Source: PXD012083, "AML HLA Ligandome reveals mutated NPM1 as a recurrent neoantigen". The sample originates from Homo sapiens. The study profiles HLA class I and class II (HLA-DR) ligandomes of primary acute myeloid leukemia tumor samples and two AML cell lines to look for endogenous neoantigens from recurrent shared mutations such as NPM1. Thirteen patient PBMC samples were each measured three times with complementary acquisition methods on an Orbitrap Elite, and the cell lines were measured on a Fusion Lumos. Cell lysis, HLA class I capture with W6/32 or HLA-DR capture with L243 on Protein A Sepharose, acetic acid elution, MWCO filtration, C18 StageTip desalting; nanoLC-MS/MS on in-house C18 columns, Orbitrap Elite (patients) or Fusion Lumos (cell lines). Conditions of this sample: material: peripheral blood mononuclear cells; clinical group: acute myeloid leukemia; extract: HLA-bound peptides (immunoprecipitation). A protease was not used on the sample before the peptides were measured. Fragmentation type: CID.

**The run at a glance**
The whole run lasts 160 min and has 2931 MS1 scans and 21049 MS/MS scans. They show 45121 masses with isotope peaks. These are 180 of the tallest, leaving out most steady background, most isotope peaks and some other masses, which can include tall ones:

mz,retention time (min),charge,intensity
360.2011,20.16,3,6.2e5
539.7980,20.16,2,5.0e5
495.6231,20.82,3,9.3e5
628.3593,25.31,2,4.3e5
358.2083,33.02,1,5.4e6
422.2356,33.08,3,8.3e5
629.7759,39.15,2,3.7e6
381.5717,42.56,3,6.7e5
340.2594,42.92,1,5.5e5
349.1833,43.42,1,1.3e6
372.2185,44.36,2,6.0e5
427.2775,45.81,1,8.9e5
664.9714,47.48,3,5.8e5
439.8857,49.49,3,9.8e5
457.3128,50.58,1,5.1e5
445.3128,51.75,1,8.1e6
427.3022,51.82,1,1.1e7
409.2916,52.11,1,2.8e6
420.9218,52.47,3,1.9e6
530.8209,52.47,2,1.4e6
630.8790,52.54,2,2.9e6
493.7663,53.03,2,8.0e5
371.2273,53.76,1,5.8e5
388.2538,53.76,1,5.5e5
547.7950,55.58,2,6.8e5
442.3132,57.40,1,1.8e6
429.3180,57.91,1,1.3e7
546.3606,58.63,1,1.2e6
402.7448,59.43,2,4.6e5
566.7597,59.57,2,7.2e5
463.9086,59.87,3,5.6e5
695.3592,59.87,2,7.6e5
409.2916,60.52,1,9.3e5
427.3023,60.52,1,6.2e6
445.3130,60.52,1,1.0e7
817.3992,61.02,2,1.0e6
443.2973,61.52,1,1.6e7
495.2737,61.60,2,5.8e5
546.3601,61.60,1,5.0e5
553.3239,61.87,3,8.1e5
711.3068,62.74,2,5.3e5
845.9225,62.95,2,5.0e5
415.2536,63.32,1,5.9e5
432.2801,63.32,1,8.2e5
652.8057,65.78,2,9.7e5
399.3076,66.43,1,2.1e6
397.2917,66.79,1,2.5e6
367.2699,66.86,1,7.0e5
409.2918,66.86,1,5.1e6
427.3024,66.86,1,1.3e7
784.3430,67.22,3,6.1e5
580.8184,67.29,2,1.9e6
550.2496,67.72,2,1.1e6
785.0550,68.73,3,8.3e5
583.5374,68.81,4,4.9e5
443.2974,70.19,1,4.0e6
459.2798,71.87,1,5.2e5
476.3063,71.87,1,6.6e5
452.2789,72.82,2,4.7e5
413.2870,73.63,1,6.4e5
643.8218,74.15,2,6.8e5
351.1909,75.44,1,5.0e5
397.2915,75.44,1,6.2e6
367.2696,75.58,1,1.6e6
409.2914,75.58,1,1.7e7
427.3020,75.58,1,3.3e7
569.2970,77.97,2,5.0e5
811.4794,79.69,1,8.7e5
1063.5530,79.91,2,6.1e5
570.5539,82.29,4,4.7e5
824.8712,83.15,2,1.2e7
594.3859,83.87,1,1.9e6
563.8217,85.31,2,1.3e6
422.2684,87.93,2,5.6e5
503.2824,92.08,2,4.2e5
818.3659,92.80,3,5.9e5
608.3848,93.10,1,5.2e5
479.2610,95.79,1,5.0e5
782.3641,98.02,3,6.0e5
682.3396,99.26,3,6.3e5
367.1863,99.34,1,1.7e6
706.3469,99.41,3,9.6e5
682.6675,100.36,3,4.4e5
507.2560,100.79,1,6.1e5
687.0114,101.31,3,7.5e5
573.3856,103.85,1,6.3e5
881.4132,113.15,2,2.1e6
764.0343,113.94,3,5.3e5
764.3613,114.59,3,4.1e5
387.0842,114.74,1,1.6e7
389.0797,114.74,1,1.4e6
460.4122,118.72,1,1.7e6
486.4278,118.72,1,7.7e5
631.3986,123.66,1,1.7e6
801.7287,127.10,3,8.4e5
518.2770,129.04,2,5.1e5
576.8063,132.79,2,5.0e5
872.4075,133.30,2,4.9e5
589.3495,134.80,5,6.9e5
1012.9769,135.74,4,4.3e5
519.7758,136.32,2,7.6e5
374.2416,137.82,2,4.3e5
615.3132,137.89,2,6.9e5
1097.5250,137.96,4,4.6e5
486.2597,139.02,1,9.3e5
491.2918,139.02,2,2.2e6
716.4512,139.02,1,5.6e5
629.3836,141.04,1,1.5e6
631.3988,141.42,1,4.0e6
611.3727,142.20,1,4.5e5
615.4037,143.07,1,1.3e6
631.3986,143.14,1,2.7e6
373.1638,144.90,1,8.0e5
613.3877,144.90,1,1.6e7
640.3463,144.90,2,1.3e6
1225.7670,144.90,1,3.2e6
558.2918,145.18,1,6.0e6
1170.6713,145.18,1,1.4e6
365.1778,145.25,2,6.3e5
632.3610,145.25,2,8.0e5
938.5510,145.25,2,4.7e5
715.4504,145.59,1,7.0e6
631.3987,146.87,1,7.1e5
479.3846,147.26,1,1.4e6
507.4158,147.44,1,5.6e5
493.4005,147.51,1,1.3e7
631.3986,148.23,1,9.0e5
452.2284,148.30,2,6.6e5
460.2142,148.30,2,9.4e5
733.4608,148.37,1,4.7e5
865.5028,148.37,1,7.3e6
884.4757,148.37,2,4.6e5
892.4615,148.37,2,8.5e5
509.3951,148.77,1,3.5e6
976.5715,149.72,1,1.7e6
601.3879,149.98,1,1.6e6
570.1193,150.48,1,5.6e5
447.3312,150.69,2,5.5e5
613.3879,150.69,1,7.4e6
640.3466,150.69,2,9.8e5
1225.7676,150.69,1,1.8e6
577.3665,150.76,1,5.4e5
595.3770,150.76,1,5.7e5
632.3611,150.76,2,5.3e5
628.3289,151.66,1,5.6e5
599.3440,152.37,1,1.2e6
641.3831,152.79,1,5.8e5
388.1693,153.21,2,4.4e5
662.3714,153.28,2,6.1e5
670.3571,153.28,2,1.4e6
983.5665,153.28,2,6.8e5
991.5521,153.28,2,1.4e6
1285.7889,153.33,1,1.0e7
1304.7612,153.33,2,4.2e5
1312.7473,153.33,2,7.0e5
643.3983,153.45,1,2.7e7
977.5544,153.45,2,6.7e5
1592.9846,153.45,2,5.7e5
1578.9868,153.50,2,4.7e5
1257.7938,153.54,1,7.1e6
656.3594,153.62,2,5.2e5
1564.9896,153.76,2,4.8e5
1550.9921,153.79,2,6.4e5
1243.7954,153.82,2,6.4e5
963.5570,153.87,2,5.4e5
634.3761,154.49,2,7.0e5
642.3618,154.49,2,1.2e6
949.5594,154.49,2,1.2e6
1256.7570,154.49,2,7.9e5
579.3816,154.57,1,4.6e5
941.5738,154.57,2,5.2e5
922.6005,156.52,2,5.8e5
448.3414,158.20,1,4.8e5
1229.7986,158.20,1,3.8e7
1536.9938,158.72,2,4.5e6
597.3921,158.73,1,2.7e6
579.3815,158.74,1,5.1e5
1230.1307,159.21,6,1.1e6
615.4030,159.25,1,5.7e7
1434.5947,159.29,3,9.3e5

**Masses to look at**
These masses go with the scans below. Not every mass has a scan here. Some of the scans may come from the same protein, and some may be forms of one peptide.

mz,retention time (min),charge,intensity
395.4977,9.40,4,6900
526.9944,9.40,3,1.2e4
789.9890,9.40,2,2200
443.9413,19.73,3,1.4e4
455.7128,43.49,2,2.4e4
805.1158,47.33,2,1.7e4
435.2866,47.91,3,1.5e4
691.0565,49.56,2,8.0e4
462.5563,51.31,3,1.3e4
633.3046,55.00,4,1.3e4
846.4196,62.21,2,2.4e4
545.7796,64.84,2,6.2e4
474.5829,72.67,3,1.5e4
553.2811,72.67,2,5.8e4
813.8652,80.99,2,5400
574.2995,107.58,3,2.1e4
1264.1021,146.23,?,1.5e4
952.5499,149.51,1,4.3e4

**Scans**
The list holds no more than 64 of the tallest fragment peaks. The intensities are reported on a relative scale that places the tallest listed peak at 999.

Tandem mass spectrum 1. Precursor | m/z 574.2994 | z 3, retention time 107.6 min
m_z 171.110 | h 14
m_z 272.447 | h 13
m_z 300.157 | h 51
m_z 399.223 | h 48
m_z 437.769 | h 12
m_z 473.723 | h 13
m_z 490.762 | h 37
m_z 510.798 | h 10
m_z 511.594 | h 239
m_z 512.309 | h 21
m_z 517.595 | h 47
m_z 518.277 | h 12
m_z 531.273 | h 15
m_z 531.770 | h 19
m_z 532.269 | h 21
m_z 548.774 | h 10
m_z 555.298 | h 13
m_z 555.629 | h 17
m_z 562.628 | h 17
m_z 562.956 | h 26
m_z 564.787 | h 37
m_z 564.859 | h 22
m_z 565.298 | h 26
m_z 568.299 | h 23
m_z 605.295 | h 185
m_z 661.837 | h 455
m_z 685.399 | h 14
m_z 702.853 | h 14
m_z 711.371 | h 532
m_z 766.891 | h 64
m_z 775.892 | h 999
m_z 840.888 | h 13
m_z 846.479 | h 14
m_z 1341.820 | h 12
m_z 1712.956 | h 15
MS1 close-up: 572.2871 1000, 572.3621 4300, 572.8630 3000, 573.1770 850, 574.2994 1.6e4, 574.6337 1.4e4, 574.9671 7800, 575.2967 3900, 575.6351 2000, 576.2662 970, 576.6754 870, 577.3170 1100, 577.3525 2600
Best hit: GLEVINDYHFRMVK (0.90)
From: Gamma-interferon-inducible protein 16 (IFI16, Q16666)
Peak identities: y12^2 = 775.892, y11^2 = 711.371, y10^2 = 661.837, y9^2 = 605.295, y12-H2O^2 = 766.891, b3 = 300.157, b4 = 399.223, y12^3 = 517.595, y7^2 = 490.762, precursor-H2O^3 = 568.299, b5 = 512.309, y11-NH3^2 = 702.853, b2 = 171.110

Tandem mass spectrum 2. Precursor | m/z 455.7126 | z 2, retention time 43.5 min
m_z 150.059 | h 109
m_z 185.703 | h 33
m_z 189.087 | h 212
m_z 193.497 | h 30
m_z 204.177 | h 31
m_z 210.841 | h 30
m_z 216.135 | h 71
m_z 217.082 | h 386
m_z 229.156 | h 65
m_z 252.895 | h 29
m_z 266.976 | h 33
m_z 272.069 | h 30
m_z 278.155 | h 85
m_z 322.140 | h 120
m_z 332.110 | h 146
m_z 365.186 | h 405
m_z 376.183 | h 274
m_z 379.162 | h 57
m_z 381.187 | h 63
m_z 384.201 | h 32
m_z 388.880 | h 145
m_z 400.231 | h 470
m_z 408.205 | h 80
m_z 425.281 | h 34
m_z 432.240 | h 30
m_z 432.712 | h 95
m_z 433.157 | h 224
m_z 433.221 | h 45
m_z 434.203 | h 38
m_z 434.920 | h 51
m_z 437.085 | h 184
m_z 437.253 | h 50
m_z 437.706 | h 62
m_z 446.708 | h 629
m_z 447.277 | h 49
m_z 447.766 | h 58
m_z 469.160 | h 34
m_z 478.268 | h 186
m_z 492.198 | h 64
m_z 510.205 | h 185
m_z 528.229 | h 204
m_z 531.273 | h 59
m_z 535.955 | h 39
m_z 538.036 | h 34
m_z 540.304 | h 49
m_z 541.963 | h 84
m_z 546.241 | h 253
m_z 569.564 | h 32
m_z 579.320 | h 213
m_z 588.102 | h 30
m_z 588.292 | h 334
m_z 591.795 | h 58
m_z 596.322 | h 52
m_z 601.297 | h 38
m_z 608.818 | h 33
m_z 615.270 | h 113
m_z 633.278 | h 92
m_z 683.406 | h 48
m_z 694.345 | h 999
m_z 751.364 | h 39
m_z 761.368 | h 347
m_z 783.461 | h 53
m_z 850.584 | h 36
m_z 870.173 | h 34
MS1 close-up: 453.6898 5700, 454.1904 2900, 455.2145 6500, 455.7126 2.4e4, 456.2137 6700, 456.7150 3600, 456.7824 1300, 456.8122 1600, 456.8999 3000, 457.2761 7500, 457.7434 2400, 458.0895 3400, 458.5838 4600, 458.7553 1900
Best hit: SEDTISKM (0.99)
From: Gamma-interferon-inducible protein 16 (IFI16, Q16666)
Peak identities: y6 = 694.345, precursor-H2O^2 = 446.708, y3 = 365.186, b2 = 217.082, b7 = 761.368, b5 = 546.241, b4 = 433.157, y5 = 579.320, a2 = 189.087, b5-H2O = 528.229, y4 = 478.268, b3 = 332.110, b6-H2O = 615.270, y1 = 150.059, b6 = 633.278, y2 = 278.155, SK internal = 216.135, b7^2 = 381.187

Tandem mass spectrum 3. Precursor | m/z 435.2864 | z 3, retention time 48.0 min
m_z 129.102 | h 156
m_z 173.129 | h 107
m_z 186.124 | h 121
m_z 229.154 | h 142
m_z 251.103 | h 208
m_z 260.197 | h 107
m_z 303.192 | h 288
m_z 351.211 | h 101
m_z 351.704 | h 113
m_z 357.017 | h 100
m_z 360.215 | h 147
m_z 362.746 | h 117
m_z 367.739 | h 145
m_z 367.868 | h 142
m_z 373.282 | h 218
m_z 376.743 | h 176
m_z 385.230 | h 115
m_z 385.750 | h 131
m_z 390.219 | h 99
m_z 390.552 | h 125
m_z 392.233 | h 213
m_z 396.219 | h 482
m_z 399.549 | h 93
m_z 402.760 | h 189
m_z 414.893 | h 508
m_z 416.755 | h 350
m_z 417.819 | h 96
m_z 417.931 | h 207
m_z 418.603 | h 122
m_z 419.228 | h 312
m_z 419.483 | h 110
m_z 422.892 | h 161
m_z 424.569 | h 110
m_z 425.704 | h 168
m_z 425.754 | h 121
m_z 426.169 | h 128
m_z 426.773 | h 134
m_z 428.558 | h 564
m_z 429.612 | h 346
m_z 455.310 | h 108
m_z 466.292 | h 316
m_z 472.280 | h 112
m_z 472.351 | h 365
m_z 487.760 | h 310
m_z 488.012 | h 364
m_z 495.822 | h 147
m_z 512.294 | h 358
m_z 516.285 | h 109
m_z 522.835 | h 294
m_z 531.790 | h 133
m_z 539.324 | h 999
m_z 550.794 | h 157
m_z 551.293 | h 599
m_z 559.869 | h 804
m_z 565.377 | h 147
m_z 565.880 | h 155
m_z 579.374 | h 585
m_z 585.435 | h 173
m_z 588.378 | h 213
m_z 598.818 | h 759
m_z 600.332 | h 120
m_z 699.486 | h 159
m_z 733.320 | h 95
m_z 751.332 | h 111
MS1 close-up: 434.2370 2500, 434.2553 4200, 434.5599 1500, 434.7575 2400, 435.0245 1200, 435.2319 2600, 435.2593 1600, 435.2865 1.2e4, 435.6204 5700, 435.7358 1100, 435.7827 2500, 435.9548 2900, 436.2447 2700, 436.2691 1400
Best hit: GKKYKNIVLLK (0.99)
From: Gamma-interferon-inducible protein 16 (IFI16, Q16666)
Peak identities: y9^2 = 559.869, b10^2 = 579.374, y4 = 472.351, b7^2 = 416.755, precursor-NH3^3 = 429.612, b8^2 = 466.292, b9^2 = 522.835, b5^2 = 303.192, y3 = 373.282, y5 = 585.435, y6 = 699.486, y1-H2O = 129.102, y8^2 = 495.822, b6^2 = 360.215, b2 = 186.124, b6-NH3^2 = 351.704, y2 = 260.197, b6-H2O^2 = 351.211

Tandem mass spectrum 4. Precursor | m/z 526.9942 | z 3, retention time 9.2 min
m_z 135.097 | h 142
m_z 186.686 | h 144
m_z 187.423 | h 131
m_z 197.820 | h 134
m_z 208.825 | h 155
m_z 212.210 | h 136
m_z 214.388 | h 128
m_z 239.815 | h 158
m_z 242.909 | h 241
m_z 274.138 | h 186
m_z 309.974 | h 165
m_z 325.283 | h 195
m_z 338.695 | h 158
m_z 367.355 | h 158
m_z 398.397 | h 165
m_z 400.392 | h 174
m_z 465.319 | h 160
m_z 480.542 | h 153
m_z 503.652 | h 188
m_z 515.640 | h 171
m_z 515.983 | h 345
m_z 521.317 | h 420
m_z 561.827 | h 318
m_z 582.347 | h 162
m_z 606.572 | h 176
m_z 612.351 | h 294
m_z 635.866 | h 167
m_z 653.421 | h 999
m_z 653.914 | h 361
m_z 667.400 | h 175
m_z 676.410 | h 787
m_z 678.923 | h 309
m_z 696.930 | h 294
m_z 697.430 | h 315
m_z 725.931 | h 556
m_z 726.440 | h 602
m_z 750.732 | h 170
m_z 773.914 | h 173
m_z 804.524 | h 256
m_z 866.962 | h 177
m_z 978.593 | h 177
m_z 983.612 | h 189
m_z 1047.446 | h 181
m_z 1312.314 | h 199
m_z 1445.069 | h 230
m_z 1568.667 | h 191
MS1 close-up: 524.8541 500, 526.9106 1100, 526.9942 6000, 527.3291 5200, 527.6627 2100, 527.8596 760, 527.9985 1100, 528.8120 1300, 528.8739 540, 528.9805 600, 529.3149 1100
Best hit: KVKTPQPKKAAKSPA (0.90)
From: Histone H1.3 (H1-3, P16402)
Peak identities: b12^2 = 653.421, y13^2 = 676.410, y14^2 isotope = 726.440, y14^2 = 725.931, precursor-NH3^3 = 521.317, y11^2 = 561.827, b13^2 isotope = 697.430, y12^2 = 612.351, b13^2 = 696.930, y3 = 274.138, y13-H2O^2 = 667.400

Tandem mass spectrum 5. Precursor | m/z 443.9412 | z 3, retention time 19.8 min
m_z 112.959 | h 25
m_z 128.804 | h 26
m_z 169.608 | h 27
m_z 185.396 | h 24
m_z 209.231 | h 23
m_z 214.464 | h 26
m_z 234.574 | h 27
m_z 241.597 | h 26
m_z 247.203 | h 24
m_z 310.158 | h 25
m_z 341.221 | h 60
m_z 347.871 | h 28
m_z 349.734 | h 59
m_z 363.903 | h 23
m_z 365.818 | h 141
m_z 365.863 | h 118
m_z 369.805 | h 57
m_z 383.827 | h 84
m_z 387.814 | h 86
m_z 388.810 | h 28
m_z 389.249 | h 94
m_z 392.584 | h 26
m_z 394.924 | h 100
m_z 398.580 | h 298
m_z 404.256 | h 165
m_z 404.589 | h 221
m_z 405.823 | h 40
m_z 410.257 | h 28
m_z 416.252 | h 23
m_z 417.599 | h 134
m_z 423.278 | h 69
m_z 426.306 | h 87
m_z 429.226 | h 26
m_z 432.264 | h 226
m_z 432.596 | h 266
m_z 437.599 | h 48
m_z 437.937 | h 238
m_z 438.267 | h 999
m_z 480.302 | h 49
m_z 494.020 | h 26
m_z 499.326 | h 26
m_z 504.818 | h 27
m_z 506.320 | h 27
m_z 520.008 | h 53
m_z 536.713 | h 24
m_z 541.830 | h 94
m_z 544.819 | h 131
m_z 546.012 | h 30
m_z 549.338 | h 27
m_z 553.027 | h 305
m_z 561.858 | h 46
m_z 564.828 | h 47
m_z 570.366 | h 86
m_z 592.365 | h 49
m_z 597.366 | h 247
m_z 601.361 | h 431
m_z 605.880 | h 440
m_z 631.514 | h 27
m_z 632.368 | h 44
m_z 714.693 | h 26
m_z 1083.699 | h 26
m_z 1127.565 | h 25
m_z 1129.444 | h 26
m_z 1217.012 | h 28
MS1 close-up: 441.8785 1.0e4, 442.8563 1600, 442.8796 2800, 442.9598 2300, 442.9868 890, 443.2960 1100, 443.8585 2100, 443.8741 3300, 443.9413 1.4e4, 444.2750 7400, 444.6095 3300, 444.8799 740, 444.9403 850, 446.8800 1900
Best hit: KLEKAKAKELAT (0.99)
From: Large ribosomal subunit protein eL8 (RPL7A, P62424)
Peak identities: precursor-NH3^3 = 438.267, b11^2 = 605.880, y11^2 = 601.361, b11-NH3^2 = 597.366, precursor-H2O^3 = 437.937, y10^2 = 544.819, b5 = 570.366, b6-NH3^2 = 341.221, b6^2 = 349.734, y9^2 = 480.302, y11-H2O^2 = 592.365, b10-NH3^2 = 561.858, y6 = 632.368, b9-H2O^2 = 504.818, b4 = 499.326, y8^2 = 416.252

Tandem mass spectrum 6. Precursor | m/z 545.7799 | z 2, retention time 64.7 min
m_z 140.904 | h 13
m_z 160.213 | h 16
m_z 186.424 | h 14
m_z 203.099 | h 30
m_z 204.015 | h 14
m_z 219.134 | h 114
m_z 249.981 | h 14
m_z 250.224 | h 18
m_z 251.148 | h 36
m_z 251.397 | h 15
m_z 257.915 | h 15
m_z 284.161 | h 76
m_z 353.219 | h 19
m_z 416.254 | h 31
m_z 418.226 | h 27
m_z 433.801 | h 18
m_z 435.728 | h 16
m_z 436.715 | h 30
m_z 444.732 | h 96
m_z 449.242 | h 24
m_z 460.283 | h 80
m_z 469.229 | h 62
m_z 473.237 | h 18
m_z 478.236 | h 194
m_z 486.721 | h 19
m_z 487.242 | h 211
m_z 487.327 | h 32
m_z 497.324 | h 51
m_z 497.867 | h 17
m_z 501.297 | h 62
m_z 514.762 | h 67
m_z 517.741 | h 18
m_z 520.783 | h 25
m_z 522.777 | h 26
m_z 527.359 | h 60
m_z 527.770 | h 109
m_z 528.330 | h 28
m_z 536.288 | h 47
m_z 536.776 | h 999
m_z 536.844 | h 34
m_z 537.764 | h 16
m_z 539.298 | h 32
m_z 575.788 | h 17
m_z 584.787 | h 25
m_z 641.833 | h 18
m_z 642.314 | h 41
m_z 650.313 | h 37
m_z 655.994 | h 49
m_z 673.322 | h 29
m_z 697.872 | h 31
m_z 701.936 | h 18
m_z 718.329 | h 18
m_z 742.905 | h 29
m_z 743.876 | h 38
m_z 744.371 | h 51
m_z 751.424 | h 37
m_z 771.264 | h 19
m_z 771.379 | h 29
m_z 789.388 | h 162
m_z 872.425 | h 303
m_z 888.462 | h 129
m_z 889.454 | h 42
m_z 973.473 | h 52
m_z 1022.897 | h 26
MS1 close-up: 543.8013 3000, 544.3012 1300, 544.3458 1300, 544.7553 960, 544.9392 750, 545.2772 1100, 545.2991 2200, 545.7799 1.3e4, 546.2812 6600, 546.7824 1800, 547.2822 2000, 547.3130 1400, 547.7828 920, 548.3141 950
Best hit: TTVFSHAQTV (0.99)
From: Small ribosomal subunit protein eS27 (RPS27, P42677) (or a close relative)
Peak identities: precursor-H2O^2 = 536.776, b8 = 872.425, b9^2 = 487.242, b9-H2O^2 = 478.236, y7 = 789.388, y8 = 888.462, y2 = 219.134, y8^2 = 444.732, b3-H2O = 284.161, b9 = 973.473, b7 = 744.371, y6 = 642.314, b2 = 203.099, b8^2 = 436.715, y7-H2O = 771.379, b6 = 673.322, y4 = 418.226, b4 = 449.242, y8-H2O^2 = 435.728

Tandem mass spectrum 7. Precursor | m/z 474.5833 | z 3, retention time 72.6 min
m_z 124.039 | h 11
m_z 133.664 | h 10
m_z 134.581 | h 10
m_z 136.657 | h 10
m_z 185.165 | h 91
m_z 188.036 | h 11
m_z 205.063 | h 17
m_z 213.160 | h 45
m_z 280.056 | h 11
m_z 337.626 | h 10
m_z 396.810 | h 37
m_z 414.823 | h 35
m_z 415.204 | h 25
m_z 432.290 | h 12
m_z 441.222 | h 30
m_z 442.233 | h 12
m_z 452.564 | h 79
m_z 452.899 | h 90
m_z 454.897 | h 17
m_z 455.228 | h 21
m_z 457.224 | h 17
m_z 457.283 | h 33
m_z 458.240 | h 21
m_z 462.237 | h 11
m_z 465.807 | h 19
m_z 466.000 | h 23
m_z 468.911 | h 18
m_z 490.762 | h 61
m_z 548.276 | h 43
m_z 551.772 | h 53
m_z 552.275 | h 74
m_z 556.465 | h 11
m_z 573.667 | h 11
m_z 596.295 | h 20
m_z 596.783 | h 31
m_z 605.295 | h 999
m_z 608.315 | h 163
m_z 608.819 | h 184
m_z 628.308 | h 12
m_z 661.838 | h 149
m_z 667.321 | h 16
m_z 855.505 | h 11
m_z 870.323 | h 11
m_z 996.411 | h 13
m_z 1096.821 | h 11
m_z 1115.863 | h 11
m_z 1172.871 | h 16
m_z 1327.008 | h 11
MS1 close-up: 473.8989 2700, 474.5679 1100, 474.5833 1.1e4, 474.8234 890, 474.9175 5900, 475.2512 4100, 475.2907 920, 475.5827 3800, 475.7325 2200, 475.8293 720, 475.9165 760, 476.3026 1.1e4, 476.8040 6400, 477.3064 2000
Compared with scan 1, the neutral mass is about 299.15 Da lighter. Recurring here: that scan's y7^2 and y10^2. Moved by the same mass: that scan's b5 to 213.160 (b2 here).
Best hit: VINDYHFRMVK (0.98)
From: Gamma-interferon-inducible protein 16 (IFI16, Q16666)
Peak identities: b5 = 605.295, y10^2 = 661.838, a2 = 185.165, y7^2 = 490.762, b2 = 213.160, y8^2 = 548.276, y9-NH3^2 = 596.783, y9-H2O^2 = 596.295, precursor-NH3^3 = 468.911, b4 = 442.233

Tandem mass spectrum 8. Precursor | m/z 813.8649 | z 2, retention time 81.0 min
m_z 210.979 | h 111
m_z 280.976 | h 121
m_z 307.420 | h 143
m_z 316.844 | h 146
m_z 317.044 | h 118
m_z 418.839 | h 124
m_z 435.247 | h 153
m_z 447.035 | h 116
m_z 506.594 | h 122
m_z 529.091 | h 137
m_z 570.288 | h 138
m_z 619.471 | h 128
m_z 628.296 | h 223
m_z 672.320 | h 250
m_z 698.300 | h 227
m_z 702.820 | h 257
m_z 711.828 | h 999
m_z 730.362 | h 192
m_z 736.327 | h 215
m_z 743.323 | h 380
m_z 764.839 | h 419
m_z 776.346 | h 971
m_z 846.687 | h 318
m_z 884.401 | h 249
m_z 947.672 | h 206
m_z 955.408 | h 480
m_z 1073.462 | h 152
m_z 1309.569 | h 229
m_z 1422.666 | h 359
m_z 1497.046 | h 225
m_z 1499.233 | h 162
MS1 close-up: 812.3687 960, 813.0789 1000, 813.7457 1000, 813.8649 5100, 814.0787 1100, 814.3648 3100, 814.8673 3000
Best hit: GDRLGEDPDPDAAIEG (0.90)
From: Prothrombin (F2, P00735, Bos taurus), a common contaminant
Peak identities: b14^2 = 711.828, b15^2 = 776.346, b9 = 955.408, b7 = 743.323, b14 = 1422.666, b14-H2O^2 = 702.820, y7 = 672.320, y9 = 884.401, b13 = 1309.569, b6 = 628.296

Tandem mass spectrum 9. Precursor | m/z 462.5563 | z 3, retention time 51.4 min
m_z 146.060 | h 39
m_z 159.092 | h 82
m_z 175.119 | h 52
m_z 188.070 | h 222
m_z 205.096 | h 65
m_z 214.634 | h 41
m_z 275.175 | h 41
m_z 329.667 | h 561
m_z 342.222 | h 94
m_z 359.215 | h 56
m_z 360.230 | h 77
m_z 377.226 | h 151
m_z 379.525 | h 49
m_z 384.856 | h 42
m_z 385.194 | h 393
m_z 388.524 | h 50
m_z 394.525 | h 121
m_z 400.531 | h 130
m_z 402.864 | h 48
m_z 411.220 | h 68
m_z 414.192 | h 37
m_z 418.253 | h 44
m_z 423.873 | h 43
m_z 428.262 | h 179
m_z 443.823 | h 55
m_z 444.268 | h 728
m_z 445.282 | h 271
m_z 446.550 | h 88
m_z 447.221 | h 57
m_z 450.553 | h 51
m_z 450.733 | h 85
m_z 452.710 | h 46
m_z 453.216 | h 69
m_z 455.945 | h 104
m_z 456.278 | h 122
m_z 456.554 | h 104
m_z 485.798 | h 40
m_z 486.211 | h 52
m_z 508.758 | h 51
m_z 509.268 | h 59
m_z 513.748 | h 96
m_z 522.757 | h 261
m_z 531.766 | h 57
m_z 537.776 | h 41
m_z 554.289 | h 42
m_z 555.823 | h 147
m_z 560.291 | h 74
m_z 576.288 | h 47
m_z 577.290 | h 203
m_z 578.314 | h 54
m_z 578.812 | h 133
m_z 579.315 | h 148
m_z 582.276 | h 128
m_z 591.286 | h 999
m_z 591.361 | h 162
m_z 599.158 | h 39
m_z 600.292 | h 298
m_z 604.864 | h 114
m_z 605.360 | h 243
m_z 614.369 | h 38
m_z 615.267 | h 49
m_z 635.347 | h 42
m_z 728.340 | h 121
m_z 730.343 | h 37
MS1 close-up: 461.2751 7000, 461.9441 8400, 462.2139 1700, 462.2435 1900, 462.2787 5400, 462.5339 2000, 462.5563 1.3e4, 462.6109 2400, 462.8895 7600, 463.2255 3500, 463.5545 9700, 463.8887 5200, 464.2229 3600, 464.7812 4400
Best hit: RTREDIEGSHW (0.90)
From: E3 ubiquitin-protein ligase RNF123 (RNF123, Q5XPI4)
Peak identities: b10^2 = 591.286, b5^2 = 329.667, b9^2 = 522.757, b10-H2O^2 = 582.276, y6 = 728.340, precursor-H2O^3 = 456.554, b9-H2O^2 = 513.748, b7^2 = 450.733, imm(W) = 159.092, y1 = 205.096, y4 = 486.211

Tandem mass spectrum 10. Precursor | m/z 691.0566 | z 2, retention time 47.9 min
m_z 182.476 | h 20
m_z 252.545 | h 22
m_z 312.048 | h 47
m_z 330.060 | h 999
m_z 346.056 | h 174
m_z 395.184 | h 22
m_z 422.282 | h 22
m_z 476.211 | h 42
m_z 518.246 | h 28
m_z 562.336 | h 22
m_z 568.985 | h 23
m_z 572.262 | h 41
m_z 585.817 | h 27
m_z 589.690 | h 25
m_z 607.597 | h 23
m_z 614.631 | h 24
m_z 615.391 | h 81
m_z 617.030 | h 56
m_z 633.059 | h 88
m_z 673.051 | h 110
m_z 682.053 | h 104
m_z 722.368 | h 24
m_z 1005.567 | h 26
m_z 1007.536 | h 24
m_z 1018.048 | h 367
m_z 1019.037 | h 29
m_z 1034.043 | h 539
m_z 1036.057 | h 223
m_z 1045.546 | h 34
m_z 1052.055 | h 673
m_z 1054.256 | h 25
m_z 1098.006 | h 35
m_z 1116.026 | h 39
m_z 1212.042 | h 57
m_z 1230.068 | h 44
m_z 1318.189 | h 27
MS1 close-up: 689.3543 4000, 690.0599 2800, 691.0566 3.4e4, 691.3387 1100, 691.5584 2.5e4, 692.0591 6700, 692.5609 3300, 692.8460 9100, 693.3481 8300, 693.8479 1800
Best hit: not identified

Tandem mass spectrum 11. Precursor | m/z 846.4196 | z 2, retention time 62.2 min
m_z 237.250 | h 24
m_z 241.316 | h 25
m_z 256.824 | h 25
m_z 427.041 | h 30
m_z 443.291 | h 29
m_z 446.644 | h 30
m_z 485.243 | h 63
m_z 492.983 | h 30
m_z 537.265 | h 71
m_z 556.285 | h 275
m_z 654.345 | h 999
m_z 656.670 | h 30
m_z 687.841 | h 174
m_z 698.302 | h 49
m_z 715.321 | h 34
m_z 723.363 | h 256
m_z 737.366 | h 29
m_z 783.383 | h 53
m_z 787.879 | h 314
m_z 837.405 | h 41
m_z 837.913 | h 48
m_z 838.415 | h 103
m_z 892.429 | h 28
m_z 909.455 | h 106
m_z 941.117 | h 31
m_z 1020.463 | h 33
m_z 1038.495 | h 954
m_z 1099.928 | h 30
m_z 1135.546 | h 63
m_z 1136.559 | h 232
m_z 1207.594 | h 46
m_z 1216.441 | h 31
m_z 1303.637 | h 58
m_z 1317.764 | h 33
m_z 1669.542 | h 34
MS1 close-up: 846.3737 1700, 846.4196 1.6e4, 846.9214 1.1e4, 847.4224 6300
Best hit: RAQEAPGQAEPPAAAEV (0.99)
From: Na(+)/H(+) exchange regulatory cofactor NHE-RF1 (NHERF1, O14745)
Peak identities: y7 = 654.345, b10 = 1038.495, b16^2 = 787.879, b5 = 556.285, b15^2 = 723.363, y12 = 1136.559, b14^2 = 687.841, b9 = 909.455, b8 = 838.415, PPAAAE internal = 537.265, b4 = 485.243, b11 = 1135.546, b13 = 1303.637, y8 = 783.383, precursor-NH3^2 = 837.913, y13 = 1207.594, b9-NH3 = 892.429

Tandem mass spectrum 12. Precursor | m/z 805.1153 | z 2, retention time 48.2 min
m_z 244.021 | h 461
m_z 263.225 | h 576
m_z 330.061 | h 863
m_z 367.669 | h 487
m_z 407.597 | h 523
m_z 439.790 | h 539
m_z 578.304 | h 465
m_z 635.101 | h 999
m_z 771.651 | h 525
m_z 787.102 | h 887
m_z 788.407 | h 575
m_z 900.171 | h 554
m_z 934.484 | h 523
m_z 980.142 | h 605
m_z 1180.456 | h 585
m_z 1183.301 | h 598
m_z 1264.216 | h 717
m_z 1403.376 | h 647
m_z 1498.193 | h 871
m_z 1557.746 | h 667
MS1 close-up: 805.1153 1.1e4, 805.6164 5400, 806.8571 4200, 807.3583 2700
Best hit: no confident match

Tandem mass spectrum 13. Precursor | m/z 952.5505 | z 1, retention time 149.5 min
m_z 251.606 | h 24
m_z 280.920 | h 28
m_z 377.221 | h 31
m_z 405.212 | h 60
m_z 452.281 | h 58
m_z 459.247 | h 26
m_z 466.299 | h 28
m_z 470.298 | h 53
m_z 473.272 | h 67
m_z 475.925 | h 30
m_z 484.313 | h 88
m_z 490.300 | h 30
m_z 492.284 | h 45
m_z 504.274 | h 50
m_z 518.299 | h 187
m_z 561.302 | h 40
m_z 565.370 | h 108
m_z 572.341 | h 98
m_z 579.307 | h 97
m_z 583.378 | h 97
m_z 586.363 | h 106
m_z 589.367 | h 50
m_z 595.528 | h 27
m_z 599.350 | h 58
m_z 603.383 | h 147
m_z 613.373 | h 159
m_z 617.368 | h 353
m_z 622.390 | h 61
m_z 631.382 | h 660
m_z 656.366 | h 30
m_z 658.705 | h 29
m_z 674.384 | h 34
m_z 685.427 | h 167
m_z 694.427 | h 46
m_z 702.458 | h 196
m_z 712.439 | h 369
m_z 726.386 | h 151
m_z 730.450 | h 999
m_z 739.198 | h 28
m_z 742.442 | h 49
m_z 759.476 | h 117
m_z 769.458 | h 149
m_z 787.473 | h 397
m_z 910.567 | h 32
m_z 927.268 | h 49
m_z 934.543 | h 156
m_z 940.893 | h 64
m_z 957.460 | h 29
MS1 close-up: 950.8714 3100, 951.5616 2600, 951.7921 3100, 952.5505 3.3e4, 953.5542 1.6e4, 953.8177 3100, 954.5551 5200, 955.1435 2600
Best hit: ILFSGIVGF (0.99)
From: Guanylate cyclase soluble subunit beta-1 (GUCY1B1, Q02153)
Peak identities: b7 = 730.450, b6 = 631.382, b8 = 787.473, b7-H2O = 712.439, a7 = 702.458, b5 = 518.299, b6-H2O = 613.373, precursor-H2O = 934.543, y7 = 726.386, b8-H2O = 769.458, a6 = 603.383, a8 = 759.476, LFSG internal = 405.212, y5 = 492.284, y6-H2O = 561.302, a5 = 490.300

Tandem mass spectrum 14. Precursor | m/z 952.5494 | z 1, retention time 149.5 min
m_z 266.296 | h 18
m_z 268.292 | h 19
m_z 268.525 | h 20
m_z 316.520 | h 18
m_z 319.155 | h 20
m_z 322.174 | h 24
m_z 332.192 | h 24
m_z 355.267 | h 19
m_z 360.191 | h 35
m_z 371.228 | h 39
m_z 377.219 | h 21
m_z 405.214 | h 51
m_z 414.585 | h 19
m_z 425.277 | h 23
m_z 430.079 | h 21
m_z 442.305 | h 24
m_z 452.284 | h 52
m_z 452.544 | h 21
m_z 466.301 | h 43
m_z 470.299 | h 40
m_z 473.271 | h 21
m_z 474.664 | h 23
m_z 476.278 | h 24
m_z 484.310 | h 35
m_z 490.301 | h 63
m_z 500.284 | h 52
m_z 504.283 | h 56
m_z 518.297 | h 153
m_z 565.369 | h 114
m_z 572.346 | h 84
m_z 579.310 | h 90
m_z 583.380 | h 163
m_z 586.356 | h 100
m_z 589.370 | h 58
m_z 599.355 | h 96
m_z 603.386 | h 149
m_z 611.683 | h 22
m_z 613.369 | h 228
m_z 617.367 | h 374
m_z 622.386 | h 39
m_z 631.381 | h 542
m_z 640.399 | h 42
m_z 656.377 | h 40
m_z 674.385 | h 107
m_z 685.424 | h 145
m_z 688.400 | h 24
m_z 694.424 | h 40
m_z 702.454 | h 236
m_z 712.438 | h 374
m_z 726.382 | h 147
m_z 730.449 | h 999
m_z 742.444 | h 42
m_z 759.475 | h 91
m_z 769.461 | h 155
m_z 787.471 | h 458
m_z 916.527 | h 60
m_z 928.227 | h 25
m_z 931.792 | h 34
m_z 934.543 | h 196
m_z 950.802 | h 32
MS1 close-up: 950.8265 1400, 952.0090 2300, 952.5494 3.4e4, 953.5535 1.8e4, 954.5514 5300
Best hit: KEFILVGF (0.60); alternatively ILFSGIVGF (0.25)
Peak identities (best match): b6 = 730.449, b5 = 631.381, b7 = 787.471, b6-H2O = 712.438, a6 = 702.454, b5-H2O = 613.369, precursor-H2O = 934.543, b7-H2O = 769.461, b4 = 518.297, a5 = 603.386, a7 = 759.475, a4 = 490.301, b4-H2O = 500.284, b3 = 405.214, y3 = 322.174, a3 = 377.219

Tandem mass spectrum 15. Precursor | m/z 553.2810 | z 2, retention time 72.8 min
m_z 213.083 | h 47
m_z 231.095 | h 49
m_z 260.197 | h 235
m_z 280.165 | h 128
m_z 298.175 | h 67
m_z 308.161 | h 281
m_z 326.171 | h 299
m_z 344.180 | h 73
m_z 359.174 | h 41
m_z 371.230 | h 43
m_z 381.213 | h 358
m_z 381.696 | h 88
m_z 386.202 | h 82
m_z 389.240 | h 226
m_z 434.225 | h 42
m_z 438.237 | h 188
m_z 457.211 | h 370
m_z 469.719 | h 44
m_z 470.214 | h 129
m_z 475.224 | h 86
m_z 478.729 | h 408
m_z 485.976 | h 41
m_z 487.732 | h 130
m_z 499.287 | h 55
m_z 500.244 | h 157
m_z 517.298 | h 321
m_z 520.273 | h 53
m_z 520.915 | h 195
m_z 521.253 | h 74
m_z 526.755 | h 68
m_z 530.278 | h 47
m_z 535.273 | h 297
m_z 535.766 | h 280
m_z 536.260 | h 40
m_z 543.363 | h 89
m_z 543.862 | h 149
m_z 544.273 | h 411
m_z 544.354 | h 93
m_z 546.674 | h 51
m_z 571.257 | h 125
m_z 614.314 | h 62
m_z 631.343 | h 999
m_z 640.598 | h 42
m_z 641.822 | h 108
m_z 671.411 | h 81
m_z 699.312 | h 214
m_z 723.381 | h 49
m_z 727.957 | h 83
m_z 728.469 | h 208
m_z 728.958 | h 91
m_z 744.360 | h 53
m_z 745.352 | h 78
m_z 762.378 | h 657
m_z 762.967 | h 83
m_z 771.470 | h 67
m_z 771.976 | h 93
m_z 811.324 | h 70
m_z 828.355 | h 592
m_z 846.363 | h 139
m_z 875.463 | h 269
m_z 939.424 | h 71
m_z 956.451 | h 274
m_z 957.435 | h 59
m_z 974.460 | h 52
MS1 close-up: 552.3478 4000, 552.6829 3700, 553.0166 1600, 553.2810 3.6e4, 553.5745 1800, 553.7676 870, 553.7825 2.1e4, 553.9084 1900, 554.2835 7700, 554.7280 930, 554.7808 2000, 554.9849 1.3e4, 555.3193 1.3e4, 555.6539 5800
Best hit: ETIMNQEKL (0.99)
From: Transcription factor BTF3 (BTF3, P20290)
Peak identities: y5 = 631.343, y6 = 762.378, b7-H2O = 828.355, precursor-H2O^2 = 544.273, b8-H2O^2 = 478.729, b4-H2O = 457.211, y4 = 517.298, b3-H2O = 326.171, b8-H2O = 956.451, y7 = 875.463, y2 = 260.197, y3 = 389.240, b6-H2O = 699.312, y7^2 = 438.237, NQEK internal = 500.244, b7 = 846.363, b8^2 = 487.732, b5-H2O = 571.257, y6^2 = 381.696, b4 = 475.224, QEK internal = 386.202, y6-NH3 = 745.352, b3 = 344.180, y5-NH3 = 614.314, b8-NH3 = 957.435, y4-H2O = 499.287, y6-H2O = 744.360, b8 = 974.460, b2 = 231.095, b2-H2O = 213.083, y3-H2O = 371.230, IMN internal = 359.174

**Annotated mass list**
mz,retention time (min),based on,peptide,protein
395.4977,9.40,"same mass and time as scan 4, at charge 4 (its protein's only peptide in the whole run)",KVKTPQPKKAAKSPA,H1-3 (rests on one peptide)
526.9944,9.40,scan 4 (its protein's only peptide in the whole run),KVKTPQPKKAAKSPA,H1-3 (rests on one peptide)
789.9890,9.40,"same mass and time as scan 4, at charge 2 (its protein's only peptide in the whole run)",KVKTPQPKKAAKSPA,H1-3 (rests on one peptide)
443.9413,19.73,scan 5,KLEKAKAKELAT,RPL7A
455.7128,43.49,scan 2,SEDTISKM,IFI16
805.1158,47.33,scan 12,unknown,-
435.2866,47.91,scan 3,GKKYKNIVLLK,IFI16
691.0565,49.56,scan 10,unknown,-
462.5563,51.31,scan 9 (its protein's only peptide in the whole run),RTREDIEGSHW,RNF123 (rests on one peptide)
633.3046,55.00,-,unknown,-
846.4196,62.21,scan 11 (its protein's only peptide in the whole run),RAQEAPGQAEPPAAAEV,NHERF1 (rests on one peptide)
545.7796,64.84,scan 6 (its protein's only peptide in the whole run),TTVFSHAQTV,RPS27 (or a close relative) (rests on one peptide)
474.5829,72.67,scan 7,VINDYHFRMVK,IFI16
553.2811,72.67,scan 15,ETIMNQEKL,BTF3
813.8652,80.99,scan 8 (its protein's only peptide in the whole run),GDRLGEDPDPDAAIEG,"F2 of Bos taurus, a contaminant (rests on one peptide)"
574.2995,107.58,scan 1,GLEVINDYHFRMVK,IFI16
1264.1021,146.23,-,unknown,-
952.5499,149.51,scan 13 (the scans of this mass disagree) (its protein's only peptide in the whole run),ILFSGIVGF,GUCY1B1 (rests on one peptide)

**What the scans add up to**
- Scans 1, 2, 3 and 7: 4 peptides of Gamma-interferon-inducible protein 16 (IFI16, Q16666). These scans cover residues 2-26 and 445-452 of its 785 residues.